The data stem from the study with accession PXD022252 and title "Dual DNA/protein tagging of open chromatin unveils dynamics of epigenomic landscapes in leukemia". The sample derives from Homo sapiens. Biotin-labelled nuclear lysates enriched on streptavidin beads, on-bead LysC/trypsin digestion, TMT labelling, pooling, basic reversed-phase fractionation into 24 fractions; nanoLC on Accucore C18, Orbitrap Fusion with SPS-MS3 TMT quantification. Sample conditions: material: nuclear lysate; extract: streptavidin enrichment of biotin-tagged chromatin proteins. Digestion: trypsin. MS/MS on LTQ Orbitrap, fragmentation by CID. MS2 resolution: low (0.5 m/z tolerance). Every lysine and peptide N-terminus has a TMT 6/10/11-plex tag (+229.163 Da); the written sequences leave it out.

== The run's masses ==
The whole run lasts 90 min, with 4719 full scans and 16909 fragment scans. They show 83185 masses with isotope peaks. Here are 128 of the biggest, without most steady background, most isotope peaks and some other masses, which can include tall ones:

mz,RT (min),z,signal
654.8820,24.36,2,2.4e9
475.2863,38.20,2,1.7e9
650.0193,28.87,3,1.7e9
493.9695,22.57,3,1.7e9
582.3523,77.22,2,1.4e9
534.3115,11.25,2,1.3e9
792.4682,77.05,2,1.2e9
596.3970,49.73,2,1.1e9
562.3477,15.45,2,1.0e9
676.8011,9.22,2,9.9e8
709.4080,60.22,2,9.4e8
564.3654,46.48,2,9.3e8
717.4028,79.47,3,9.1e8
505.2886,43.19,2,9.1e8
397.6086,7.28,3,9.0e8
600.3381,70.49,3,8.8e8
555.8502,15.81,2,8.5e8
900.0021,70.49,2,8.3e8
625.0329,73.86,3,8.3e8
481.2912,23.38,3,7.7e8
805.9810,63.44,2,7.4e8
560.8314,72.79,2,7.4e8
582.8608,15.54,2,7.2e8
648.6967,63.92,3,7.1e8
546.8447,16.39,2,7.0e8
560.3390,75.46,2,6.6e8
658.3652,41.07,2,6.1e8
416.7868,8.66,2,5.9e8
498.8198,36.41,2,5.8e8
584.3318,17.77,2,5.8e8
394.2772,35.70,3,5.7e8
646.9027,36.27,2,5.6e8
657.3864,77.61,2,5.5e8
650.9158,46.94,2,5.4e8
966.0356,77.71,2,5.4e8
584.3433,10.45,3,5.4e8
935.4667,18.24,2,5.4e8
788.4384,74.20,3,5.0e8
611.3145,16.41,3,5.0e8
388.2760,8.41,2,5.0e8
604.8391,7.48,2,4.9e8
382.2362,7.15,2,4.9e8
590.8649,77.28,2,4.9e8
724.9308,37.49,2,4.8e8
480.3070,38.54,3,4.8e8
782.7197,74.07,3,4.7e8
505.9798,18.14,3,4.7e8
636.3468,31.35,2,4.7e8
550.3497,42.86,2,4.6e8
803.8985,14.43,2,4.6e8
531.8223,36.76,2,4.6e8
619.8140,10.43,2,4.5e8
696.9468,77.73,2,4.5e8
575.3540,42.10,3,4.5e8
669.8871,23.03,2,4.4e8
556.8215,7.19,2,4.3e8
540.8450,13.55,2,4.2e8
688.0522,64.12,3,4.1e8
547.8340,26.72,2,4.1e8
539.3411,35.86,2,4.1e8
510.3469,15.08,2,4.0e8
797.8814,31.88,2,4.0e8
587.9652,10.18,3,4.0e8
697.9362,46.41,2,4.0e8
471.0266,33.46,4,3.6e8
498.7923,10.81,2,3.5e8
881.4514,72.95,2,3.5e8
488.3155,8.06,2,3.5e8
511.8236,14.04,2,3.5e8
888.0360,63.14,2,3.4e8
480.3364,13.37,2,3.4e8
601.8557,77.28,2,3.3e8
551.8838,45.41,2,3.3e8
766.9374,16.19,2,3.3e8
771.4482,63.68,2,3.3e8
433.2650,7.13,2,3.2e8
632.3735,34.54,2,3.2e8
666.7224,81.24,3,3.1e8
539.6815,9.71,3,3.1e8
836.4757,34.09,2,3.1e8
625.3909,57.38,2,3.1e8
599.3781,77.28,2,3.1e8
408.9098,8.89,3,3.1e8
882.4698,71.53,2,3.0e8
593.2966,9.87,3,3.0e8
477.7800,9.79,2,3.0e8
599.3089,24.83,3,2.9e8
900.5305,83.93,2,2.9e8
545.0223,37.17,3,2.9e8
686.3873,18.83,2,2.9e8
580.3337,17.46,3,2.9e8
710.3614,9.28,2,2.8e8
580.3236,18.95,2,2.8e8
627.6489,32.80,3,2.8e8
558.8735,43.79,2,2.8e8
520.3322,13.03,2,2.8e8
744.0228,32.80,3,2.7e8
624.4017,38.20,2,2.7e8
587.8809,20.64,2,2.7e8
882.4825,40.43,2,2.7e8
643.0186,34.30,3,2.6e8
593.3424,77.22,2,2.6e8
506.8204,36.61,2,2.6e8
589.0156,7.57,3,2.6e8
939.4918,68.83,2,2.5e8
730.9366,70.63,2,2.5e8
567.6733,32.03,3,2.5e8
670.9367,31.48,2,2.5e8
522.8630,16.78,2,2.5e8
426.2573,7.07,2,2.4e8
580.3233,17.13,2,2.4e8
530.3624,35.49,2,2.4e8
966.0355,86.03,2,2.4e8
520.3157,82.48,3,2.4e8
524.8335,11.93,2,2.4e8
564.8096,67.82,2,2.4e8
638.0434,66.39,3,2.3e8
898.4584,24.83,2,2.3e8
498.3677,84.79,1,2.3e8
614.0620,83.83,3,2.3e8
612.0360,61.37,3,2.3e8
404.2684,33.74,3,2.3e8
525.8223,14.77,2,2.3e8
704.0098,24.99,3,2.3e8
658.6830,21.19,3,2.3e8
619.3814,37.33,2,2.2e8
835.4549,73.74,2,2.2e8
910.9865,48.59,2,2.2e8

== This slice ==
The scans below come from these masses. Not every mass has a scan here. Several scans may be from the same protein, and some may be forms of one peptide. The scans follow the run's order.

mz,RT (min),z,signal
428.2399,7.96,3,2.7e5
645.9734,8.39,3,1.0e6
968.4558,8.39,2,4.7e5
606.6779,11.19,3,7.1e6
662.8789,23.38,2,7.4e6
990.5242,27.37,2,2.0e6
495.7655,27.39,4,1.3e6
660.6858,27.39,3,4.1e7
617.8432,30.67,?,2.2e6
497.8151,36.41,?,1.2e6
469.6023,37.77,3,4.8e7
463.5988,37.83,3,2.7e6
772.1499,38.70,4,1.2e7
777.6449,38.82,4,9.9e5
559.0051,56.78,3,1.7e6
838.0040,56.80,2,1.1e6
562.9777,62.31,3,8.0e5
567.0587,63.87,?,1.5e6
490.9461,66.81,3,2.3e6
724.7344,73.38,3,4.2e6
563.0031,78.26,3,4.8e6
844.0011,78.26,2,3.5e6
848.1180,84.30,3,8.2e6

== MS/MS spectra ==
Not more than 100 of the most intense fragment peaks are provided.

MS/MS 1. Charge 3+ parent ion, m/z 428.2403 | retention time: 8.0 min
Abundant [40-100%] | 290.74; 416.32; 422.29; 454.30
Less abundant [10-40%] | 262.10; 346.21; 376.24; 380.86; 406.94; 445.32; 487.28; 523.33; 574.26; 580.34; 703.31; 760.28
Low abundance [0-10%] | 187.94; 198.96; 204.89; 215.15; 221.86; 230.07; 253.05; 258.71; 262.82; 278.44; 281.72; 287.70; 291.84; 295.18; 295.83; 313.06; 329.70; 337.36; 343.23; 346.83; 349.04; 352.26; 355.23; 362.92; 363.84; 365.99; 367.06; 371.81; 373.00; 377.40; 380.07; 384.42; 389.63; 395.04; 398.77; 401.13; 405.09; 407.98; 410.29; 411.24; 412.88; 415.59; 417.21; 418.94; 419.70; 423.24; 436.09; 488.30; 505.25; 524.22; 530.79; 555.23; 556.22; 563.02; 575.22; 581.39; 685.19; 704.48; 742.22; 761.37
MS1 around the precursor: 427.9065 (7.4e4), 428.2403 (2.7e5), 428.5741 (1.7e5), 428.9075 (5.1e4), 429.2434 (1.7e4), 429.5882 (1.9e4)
Top candidate: GSLSEGM[+15.9949]K - 0.98
Source protein: Serine/threonine-protein kinase PRP4 homolog (PRP4K, Q13523)
Fragment annotation:
376.24  y1
523.33  y2
262.10  y2 2+
580.34  y3
290.74  y3 2+
355.23  y4 2+
398.77  y5 2+
487.28  b3
574.26  b4
703.31  b5
760.28  b6
380.86  b6 2+
454.30  b7 2+
505.25  y2-H2O
371.81  b6-H2O 2+
445.32  b7-H2O 2+
346.21  a2
422.29  p-H2O 3+
377.40  y1 isotope
488.30  b3 isotope
524.22  y2 isotope
575.22  b4 isotope
581.39  y3 isotope
704.48  b5 isotope
761.37  b6 isotope

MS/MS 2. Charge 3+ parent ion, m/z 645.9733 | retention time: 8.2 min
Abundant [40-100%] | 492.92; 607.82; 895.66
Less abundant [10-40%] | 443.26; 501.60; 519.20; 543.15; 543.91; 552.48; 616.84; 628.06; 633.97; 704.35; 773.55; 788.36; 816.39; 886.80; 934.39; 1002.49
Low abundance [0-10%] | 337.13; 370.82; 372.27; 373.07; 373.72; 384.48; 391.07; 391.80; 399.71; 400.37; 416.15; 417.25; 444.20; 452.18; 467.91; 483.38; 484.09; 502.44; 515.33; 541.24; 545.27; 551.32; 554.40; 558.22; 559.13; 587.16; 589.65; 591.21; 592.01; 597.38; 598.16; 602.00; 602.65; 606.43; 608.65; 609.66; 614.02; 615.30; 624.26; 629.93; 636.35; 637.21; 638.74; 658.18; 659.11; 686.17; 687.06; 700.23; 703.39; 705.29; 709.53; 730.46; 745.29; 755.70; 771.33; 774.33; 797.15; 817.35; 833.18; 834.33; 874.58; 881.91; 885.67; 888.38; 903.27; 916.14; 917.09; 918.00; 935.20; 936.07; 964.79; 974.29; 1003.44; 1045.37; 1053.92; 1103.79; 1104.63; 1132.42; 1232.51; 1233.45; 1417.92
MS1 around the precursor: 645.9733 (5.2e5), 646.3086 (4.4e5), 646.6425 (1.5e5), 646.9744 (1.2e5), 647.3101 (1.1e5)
Top candidate: GQGSVSASVTEGQQN[+0.9840]EQ - 0.90
Source protein: Protein SEC13 homolog (SEC13, P55735)
Fragment annotation:
391.07  y3
519.20  y4
704.35  y6
934.39  y8
745.29  b6
816.39  b7
452.18  b8 2+
1002.49  b9
501.60  b9 2+
552.48  b10 2+
616.84  b11 2+
709.53  b13 2+
773.55  b14 2+
895.66  b16 2+
373.07  y3-H2O
443.26  b8-H2O 2+
492.92  b9-H2O 2+
607.82  b11-H2O 2+
636.35  b12-H2O 2+
788.36  a7
705.29  y6 isotope
817.35  b7 isotope
935.20  y8 isotope
1003.44  b9 isotope

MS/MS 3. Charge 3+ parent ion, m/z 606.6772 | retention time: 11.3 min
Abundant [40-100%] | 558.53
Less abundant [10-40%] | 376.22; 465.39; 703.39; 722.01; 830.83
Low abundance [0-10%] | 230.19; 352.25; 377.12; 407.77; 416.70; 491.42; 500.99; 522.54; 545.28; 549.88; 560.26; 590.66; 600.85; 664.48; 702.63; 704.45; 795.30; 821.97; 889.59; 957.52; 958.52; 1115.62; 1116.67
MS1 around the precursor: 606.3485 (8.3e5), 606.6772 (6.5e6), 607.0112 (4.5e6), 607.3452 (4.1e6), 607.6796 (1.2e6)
Top candidate: KLNDADPDDK - 0.99
Source protein: Serine/threonine-protein kinase PRP4 homolog (PRP4K, Q13523)
Fragment annotation:
376.22  y1
491.42  y2
703.39  y4
889.59  y6
465.39  b4 2+
500.99  b5 2+
1115.62  b6
558.53  b6 2+
664.48  b8 2+
722.01  b9 2+
600.85  p-H2O 3+
377.12  y1 isotope
704.45  y4 isotope
1116.67  b6 isotope

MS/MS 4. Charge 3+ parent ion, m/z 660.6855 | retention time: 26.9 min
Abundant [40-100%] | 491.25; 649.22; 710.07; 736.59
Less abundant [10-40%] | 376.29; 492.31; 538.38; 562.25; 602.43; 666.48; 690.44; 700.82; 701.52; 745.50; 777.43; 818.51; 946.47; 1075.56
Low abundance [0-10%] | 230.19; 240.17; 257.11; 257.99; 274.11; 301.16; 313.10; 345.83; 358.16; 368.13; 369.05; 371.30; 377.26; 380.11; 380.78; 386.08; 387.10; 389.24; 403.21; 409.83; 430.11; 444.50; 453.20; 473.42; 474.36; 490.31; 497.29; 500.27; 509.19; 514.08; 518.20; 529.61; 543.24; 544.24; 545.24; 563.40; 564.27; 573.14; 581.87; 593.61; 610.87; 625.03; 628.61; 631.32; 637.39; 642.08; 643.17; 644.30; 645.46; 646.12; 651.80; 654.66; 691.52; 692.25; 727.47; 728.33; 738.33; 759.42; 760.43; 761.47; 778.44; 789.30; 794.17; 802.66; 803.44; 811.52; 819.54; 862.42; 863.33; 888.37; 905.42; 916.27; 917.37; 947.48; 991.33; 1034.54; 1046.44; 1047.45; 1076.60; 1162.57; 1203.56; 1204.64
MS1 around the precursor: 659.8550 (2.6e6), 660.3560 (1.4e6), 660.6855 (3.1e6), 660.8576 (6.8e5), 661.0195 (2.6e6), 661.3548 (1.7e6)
Top candidate: AELFQQEQQSADK - 0.99
Source protein: Death-inducer obliterator 1 (DIDO1, Q9BTC0)
Fragment annotation:
376.29  y1
491.25  y2
562.25  y3
649.22  y4
777.43  y5
905.42  y6
453.20  y6 2+
1162.57  y8
581.87  y8 2+
430.11  b2
543.24  b3
690.44  b4
818.51  b5
946.47  b6
1075.56  b7
538.38  b7 2+
1203.56  b8
602.43  b8 2+
666.48  b9 2+
710.07  b10 2+
745.50  b11 2+
802.66  b12 2+
631.32  y4-H2O
759.42  y5-H2O
700.82  b10-H2O 2+
736.59  b11-H2O 2+
377.26  y1 isotope
492.31  y2 isotope
563.40  y3 isotope
691.52  b4 isotope
760.43  y5-H2O isotope
778.44  y5 isotope
819.54  b5 isotope
947.48  b6 isotope
1076.60  b7 isotope
1204.64  b8 isotope

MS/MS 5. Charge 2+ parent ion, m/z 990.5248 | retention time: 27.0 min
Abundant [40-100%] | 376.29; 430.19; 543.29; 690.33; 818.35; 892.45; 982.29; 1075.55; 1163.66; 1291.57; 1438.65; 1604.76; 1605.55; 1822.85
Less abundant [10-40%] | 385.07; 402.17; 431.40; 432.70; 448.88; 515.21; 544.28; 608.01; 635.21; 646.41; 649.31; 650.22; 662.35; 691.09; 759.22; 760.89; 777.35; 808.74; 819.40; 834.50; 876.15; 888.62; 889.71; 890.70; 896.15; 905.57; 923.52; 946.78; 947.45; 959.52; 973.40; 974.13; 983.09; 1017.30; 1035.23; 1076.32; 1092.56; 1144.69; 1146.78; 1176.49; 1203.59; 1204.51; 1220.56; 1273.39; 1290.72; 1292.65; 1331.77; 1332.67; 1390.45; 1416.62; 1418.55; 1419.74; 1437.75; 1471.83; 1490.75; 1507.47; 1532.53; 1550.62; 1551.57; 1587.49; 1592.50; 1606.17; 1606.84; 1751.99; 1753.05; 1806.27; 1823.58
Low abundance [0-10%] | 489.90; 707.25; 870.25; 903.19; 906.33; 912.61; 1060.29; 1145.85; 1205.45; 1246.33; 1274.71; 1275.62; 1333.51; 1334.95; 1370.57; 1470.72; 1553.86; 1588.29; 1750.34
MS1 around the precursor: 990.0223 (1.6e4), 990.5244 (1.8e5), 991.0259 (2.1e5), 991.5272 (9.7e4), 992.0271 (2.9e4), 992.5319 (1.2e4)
The same neutral mass as scan 4, in a different charge state and at about the same time. The peaks in common include scan 4's b4, b5, b7, b8, y1, y4, y5 and y6.
Top candidate: AELFQQEQQSADK - 0.99
Source protein: Death-inducer obliterator 1 (DIDO1, Q9BTC0)
Fragment annotation:
376.29  y1
649.31  y4
777.35  y5
905.57  y6
1290.72  y9
1437.75  y10
1550.62  y11
430.19  b2
543.29  b3
690.33  b4
818.35  b5
1075.55  b7
1203.59  b8
1331.77  b9
1418.55  b10
1604.76  b12
1471.83  b11-H2O
402.17  a2
515.21  a3
662.35  a4
544.28  b3 isotope
650.22  y4 isotope
819.40  b5 isotope
1332.67  b9 isotope
1438.65  y10 isotope

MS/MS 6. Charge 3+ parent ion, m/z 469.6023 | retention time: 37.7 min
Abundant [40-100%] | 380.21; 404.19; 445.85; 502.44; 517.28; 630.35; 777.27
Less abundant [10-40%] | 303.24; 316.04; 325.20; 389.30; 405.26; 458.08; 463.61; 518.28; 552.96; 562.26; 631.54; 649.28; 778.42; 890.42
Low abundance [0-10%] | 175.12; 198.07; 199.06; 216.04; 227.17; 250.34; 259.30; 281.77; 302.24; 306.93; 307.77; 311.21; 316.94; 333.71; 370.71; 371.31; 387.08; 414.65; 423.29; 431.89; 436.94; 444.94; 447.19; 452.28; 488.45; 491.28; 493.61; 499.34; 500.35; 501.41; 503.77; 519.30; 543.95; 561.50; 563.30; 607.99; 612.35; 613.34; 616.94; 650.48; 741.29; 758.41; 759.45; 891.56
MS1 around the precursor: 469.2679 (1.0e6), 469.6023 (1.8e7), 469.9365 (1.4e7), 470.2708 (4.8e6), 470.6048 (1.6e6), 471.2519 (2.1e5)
Top candidate: FNASQLITQR - 0.99
Source protein: Prohibitin-2 (PHB2, Q99623)
Fragment annotation:
303.24  y2
404.19  y3
517.28  y4
259.30  y4 2+
630.35  y5
316.04  y5 2+
758.41  y6
423.29  y7 2+
491.28  b2
562.26  b3
649.28  b4
325.20  b4 2+
777.27  b5
389.30  b5 2+
890.42  b6
445.85  b6 2+
502.44  b7 2+
552.96  b8 2+
616.94  b9 2+
499.34  y4-H2O
612.35  y5-H2O
370.71  y6-H2O 2+
380.21  y6 2+ or b5-H2O 2+
463.61  p-H2O 3+
405.26  y3 isotope
518.28  y4 isotope
563.30  b3 isotope
613.34  y5-H2O isotope
631.54  y5 isotope
778.42  b5 isotope
891.56  b6 isotope

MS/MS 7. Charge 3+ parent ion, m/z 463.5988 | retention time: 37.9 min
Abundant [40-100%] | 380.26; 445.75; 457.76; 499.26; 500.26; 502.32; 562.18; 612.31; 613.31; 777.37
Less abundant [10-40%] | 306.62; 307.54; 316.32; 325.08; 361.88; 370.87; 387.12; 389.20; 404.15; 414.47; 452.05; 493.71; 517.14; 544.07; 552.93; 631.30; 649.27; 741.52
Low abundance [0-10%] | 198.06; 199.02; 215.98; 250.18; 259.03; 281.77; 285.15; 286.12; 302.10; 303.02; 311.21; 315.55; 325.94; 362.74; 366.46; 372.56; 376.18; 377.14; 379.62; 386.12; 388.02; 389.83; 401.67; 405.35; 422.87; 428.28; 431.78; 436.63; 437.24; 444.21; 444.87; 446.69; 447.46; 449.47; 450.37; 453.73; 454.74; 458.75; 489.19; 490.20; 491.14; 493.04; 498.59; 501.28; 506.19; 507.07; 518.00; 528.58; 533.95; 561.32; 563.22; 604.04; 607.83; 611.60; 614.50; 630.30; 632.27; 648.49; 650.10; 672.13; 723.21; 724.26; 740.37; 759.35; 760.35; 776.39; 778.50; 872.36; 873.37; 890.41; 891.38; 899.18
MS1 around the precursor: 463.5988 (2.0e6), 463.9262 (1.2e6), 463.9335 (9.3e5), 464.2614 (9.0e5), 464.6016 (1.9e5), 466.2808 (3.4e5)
Top candidate: no reliable match

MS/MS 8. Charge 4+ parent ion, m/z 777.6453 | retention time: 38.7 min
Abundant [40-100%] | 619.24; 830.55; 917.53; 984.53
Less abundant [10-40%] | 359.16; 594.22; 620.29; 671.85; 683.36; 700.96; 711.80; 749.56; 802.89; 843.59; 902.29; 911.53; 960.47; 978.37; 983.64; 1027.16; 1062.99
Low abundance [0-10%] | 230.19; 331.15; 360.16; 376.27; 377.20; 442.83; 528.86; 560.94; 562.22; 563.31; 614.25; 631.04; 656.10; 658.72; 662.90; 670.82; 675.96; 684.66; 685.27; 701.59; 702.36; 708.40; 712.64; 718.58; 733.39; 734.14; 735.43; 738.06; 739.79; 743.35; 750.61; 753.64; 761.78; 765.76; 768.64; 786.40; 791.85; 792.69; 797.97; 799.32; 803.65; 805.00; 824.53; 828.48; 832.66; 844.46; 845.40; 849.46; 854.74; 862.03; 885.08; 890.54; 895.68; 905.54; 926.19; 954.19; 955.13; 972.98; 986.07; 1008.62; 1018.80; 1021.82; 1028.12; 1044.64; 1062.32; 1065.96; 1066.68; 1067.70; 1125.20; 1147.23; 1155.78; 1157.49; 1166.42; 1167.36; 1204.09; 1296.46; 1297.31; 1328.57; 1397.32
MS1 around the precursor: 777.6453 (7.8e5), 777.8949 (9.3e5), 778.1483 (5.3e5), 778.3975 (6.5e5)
Top candidate: EPASSPWASGEKPPAGSEQDGWK with a sodium ion in place of a proton (+21.982 Da) (unlocalised) - 0.90
Source protein: Death-inducer obliterator 1 (DIDO1, Q9BTC0)
Fragment annotation:
376.27  y1
562.22  y2
619.24  y3
1157.49  y8
711.80  y11 2+
890.54  y12 2+
594.22  y12 3+
983.64  y14 2+
1027.16  y15 2+
1062.99  y16 2+
1204.09  y18 2+
917.53  y22 3+
359.16  b1
614.25  b4
984.53  b7
1328.57  b11
843.59  b12 2+
683.36  b5-H2O
331.15  a1
360.16  b1 isotope
620.29  y3 isotope

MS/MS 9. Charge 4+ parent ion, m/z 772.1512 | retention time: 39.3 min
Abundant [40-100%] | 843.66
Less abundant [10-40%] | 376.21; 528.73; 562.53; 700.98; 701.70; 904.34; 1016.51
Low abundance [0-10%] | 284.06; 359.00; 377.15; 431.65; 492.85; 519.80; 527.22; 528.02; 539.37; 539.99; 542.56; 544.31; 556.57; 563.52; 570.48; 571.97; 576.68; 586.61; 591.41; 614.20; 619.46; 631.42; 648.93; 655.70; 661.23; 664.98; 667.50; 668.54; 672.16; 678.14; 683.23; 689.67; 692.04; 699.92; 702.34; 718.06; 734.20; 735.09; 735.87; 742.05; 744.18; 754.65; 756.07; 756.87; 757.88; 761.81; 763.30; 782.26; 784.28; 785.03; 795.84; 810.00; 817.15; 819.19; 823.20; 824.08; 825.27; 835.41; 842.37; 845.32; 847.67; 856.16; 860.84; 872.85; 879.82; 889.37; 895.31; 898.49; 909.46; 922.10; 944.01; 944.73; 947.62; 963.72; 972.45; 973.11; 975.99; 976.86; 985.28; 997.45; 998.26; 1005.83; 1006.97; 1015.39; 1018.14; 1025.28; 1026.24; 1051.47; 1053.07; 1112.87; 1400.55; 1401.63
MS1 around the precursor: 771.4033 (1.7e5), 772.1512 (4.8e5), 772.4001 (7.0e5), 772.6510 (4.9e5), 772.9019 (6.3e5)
Against scan 8, this peptide measures about 21.98 Da lighter. Recurring here: that scan's b4, b12 2+, y1, y2 and y3. Moved by the same mass, divided by the ion's charge: scan 8's y11 2+ to 700.98, y15 2+ to 1016.51.
Top candidate: EPASSPWASGEKPPAGSEQDGWK - 0.99
Source protein: Death-inducer obliterator 1 (DIDO1, Q9BTC0)
Fragment annotation:
376.21  y1
562.53  y2
619.46  y3
700.98  y11 2+
944.01  y13 2+
1016.51  y15 2+
701.70  y16 3+
614.20  b4
528.73  b8 2+
843.66  b12 2+
975.99  b15 2+
544.31  y2-H2O
377.15  y1 isotope
563.52  y2 isotope

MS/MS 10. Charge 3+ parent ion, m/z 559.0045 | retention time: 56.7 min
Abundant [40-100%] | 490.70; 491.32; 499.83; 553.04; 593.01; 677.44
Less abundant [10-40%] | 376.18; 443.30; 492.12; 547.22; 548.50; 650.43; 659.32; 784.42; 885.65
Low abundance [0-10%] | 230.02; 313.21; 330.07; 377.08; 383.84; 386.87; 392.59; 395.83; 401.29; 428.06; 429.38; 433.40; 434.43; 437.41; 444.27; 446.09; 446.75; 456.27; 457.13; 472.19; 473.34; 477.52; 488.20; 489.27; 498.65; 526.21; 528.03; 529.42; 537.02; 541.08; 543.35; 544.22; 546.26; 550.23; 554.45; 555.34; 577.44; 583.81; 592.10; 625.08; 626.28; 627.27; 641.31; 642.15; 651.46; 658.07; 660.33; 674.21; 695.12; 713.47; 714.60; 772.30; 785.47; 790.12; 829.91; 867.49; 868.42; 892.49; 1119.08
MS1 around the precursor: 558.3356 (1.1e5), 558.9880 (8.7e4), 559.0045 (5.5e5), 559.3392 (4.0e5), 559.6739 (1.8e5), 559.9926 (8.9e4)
Top candidate: LIVASATLDADK - 0.99
Source protein: Probable ATP-dependent RNA helicase DHX35 (DHX35, Q9H5Z1)
Fragment annotation:
376.18  y1
491.32  y2
677.44  y4
395.83  y5 2+
446.09  y6 2+
456.27  b2
626.28  b4
713.47  b5
784.42  b6
392.59  b6 2+
885.65  b7
443.30  b7 2+
499.83  b8 2+
593.01  b10 2+
650.43  b11 2+
544.22  y3-H2O
659.32  y4-H2O
383.84  b6-H2O 2+
867.49  b7-H2O
434.43  b7-H2O 2+
490.70  b8-H2O 2+
548.50  b9-H2O 2+
583.81  b10-H2O 2+
641.31  b11-H2O 2+
553.04  p-H2O 3+
377.08  y1 isotope
457.13  b2 isotope
492.12  y2 isotope
627.27  b4 isotope
660.33  y4-H2O isotope
785.47  b6 isotope
868.42  b7-H2O isotope

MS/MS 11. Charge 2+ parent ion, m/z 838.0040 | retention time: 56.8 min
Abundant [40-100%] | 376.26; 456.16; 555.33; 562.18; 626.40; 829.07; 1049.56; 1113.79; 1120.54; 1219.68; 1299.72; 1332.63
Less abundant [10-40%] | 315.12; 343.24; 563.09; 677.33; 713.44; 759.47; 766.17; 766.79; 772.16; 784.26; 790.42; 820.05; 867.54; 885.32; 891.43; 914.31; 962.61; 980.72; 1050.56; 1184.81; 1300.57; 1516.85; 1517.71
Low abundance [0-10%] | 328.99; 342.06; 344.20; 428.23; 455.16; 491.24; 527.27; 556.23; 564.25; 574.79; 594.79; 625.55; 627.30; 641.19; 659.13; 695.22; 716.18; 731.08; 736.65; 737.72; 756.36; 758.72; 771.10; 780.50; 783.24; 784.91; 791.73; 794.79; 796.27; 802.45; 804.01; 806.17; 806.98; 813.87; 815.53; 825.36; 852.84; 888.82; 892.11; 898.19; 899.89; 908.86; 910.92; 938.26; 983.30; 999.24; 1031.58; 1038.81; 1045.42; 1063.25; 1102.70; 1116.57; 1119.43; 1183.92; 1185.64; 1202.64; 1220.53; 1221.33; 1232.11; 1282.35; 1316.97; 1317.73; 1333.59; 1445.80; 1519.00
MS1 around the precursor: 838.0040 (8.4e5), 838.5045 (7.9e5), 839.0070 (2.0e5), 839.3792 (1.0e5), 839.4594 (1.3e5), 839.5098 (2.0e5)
The same neutral mass as scan 10, in a different charge state and at about the same time. Recurring here: scan 10's b2, b4, b5, y1, y2 and y4.
Top candidate: LIVASATLDADK - 0.99
Source protein: Probable ATP-dependent RNA helicase DHX35 (DHX35, Q9H5Z1)
Fragment annotation:
376.26  y1
491.24  y2
562.18  y3
677.33  y4
790.42  y5
891.43  y6
962.61  y7
1049.56  y8
1120.54  y9
1219.68  y10
1332.63  y11
343.24  b1
456.16  b2
555.33  b3
626.40  b4
713.44  b5
1184.81  b10
1299.72  b11
1031.58  y8-H2O
1202.64  y10-NH3
867.54  b7-H2O
980.72  b8-H2O
315.12  a1
428.23  a2
829.07  p-H2O 2+
556.23  b3 isotope
563.09  y3 isotope
627.30  b4 isotope
1050.56  y8 isotope
1185.64  b10 isotope
1220.53  y10 isotope
1300.57  b11 isotope
1333.59  y11 isotope

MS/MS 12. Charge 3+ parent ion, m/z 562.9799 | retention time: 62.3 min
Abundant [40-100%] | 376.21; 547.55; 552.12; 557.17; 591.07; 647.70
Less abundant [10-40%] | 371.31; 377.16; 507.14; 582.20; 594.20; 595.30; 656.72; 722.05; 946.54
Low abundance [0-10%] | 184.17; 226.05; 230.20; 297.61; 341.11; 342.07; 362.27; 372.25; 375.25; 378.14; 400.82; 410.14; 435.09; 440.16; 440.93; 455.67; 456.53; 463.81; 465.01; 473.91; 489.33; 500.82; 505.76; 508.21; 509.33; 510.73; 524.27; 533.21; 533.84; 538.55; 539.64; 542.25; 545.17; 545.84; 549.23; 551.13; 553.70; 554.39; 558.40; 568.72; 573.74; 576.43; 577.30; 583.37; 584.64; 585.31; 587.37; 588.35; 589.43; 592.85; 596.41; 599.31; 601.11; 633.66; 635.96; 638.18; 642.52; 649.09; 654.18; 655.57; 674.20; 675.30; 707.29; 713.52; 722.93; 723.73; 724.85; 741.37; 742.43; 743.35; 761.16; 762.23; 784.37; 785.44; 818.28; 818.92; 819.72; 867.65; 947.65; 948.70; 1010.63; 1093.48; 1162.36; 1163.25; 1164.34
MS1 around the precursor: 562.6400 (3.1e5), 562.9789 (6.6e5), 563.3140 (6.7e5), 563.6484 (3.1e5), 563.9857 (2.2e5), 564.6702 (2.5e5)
Top candidate: PLFSSGQFSMK - 0.99
Source protein: Outer kinetochore KNL1 complex subunit KNL1 (KNL1, Q8NG31)
Fragment annotation:
376.21  y1
594.20  y3
741.37  y4
371.31  y4 2+
435.09  y5 2+
440.16  b2
587.37  b3
946.54  b7
473.91  b7 2+
547.55  b8 2+
591.07  b9 2+
656.72  b10 2+
577.30  y3-NH3
507.14  y2 or y7 2+
582.20  b9-H2O 2+ or b9-NH3 2+
557.17  p-H2O 3+
377.16  y1 isotope
595.30  y3 isotope
742.43  y4 isotope
947.65  b7 isotope

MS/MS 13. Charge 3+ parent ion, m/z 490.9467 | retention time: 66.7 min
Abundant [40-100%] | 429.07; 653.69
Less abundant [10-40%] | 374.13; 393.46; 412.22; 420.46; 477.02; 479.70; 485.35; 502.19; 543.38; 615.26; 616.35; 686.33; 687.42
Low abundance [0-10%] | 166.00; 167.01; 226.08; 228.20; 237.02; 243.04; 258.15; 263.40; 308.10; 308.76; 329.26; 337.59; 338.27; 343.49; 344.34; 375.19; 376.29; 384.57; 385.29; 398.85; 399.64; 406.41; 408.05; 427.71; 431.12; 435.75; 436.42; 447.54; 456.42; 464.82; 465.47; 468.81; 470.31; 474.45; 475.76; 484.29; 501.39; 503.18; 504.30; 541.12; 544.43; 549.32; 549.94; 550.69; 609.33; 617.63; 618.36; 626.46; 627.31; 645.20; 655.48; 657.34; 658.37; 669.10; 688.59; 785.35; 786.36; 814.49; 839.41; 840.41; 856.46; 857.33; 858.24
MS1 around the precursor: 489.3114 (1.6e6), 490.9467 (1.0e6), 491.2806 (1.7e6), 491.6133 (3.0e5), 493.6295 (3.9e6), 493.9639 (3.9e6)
Top candidate: ISINQALQHAF - 0.99
Source protein: Serine/threonine-protein kinase PRP4 homolog (PRP4K, Q13523)
Fragment annotation:
166.00  y1
374.13  y3
502.19  y4
615.26  y5
308.10  y5 2+
686.33  y6
814.49  y7
464.82  y8 2+
543.38  b3
657.34  b4
329.26  b4 2+
785.35  b5
393.46  b5 2+
856.46  b6
429.07  b6 2+
485.35  b7 2+
549.32  b8 2+
653.69  b10 2+
412.22  b2-H2O
839.41  b6-NH3
375.19  y3 isotope
503.18  y4 isotope
544.43  b3 isotope
658.37  b4 isotope
857.33  b6 isotope

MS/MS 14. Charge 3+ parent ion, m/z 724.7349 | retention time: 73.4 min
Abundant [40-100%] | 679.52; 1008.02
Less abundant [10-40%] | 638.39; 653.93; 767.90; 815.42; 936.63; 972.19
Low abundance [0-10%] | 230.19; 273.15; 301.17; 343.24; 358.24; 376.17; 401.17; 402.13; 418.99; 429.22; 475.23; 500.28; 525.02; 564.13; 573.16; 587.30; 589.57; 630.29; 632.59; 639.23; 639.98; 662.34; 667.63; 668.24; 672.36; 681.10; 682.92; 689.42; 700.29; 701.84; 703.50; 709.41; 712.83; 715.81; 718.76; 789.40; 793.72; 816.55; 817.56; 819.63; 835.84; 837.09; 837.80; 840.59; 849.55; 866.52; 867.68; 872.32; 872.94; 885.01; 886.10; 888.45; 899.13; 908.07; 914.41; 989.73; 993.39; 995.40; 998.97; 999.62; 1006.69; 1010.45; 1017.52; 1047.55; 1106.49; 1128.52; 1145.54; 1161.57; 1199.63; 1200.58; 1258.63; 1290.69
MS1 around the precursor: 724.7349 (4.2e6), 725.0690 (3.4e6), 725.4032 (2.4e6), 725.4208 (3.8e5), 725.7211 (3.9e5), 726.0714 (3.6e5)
Top candidate: AGAASLDVIQEVEYVK + a sodium ion in place of a proton (+21.982 Da) (site open) - 0.90
Source protein: Probable ATP-dependent RNA helicase DDX41 (DDX41, Q9UJV9)
Fragment annotation:
376.17  y1
475.23  y2
638.39  y3
866.52  y5
630.29  y8 2+
679.52  y9 2+
837.09  y12 2+
872.94  y13 2+
908.07  y14 2+
936.63  y15 2+
429.22  b3
500.28  b4
587.30  b5
815.42  b7
914.41  b8
653.93  b11 2+
703.50  b12 2+
767.90  b13 2+
849.55  b14 2+
718.76  p-H2O 3+
639.23  y3 isotope
816.55  b7 isotope
867.68  y5 isotope

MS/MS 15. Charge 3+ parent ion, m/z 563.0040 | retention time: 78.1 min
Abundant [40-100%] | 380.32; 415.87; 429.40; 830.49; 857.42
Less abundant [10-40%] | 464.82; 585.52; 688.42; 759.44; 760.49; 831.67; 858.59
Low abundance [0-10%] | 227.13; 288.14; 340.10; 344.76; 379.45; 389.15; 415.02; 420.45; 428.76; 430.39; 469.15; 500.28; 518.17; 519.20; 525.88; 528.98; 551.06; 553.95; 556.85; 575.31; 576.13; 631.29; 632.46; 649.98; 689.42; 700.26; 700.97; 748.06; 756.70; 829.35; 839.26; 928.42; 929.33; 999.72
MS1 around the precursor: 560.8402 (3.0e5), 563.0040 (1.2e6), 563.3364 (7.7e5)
Top candidate: VVFIAAPELETLR - 0.99
Source protein: Protein PALS2 (PALS2, Q9NZW5)
Fragment annotation:
288.14  y2
389.15  y3
518.17  y4
631.29  y5
857.42  y7
429.40  y7 2+
928.42  y8
464.82  y8 2+
575.31  b3
688.42  b4
759.44  b5
830.49  b6
415.87  b6 2+
528.98  b8 2+
585.52  b9 2+
649.98  b10 2+
700.26  b11 2+
748.06  b12-H2O 2+
380.32  b5 2+ or y6 2+
519.20  y4 isotope
576.13  b3 isotope
689.42  b4 isotope
760.49  b5 isotope
831.67  b6 isotope
858.59  y7 isotope
929.33  y8 isotope

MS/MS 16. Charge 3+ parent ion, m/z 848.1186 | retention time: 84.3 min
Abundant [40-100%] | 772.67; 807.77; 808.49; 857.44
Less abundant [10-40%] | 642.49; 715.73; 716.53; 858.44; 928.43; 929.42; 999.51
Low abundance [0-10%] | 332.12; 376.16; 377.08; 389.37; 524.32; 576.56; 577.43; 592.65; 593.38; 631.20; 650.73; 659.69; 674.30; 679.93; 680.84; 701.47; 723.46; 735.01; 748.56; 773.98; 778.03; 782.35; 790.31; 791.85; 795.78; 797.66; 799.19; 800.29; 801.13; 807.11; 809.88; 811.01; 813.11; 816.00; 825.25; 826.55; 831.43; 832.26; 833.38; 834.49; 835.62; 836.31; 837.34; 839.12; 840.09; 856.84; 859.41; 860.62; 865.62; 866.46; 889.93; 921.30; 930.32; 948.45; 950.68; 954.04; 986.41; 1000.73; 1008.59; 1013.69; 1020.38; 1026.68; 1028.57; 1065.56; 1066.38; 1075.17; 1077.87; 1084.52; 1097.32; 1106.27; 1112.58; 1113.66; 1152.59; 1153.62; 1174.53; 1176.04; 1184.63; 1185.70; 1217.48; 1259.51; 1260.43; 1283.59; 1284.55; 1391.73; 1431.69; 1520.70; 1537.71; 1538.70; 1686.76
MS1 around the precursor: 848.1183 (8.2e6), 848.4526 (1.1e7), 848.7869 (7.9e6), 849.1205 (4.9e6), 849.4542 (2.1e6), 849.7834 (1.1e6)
Against scan 15, the neutral mass is about 855.34 Da heavier. The peaks in common include scan 15's y5, y7 and y8.
Top candidate: TSEFMPYVVFIAAPELETLR - 0.99
Source protein: Protein PALS2 (PALS2, Q9NZW5)
Fragment annotation:
631.20  y5
857.44  y7
928.43  y8
999.51  y9
1112.58  y10
679.93  y12 2+
825.25  b5
1283.59  b9
642.49  b9 2+
715.73  b10 2+
772.67  b11 2+
807.77  b12 2+
834.49  b13-H2O 2+
858.44  y7 isotope
929.42  y8 isotope
1113.66  y10 isotope
1284.55  b9 isotope

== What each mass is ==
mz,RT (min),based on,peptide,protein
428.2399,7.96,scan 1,GSLSEGM[+15.9949]K,PRP4K
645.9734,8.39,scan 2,GQGSVSASVTEGQQN[+0.9840]EQ,SEC13
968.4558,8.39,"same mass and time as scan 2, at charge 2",GQGSVSASVTEGQQN[+0.9840]EQ,SEC13
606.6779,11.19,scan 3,KLNDADPDDK,PRP4K
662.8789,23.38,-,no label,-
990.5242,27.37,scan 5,AELFQQEQQSADK,DIDO1
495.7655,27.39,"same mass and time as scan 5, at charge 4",AELFQQEQQSADK,DIDO1
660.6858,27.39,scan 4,AELFQQEQQSADK,DIDO1
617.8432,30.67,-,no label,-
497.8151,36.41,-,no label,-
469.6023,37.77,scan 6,FNASQLITQR,PHB2
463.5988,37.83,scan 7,no label,-
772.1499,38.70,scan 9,EPASSPWASGEKPPAGSEQDGWK,DIDO1
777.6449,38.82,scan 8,EPASSPWASGEKPPAGSEQDGWK with a sodium ion in place of a proton (+21.982 Da); the site is not settled,DIDO1
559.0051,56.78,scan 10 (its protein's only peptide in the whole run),LIVASATLDADK,DHX35 (rests on one peptide)
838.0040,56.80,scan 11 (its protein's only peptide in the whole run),LIVASATLDADK,DHX35 (rests on one peptide)
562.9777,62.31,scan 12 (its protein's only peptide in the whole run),PLFSSGQFSMK,KNL1 (rests on one peptide)
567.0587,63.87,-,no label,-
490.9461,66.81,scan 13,ISINQALQHAF,PRP4K
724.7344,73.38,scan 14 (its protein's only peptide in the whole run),AGAASLDVIQEVEYVK + a sodium ion in place of a proton (+21.982 Da) (site open),DDX41 (rests on one peptide)
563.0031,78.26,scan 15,VVFIAAPELETLR,PALS2
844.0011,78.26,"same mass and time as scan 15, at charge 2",VVFIAAPELETLR,PALS2
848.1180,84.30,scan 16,TSEFMPYVVFIAAPELETLR,PALS2

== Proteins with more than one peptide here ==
- Scans 1, 3 and 13: 3 peptides of Serine/threonine-protein kinase PRP4 homolog (PRP4K, Q13523). These scans cover residues 506-513, 738-747 and 992-1002 of its 1007 residues.
- Scans 4, 5, 8 and 9: 2 peptides of Death-inducer obliterator 1 (DIDO1, Q9BTC0). These scans cover residues 1532-1544 and 1613-1635 of its 2240 residues.
- Scans 15 and 16: 2 peptides of Protein PALS2 (PALS2, Q9NZW5). These scans cover residues 446-465 of its 540 residues.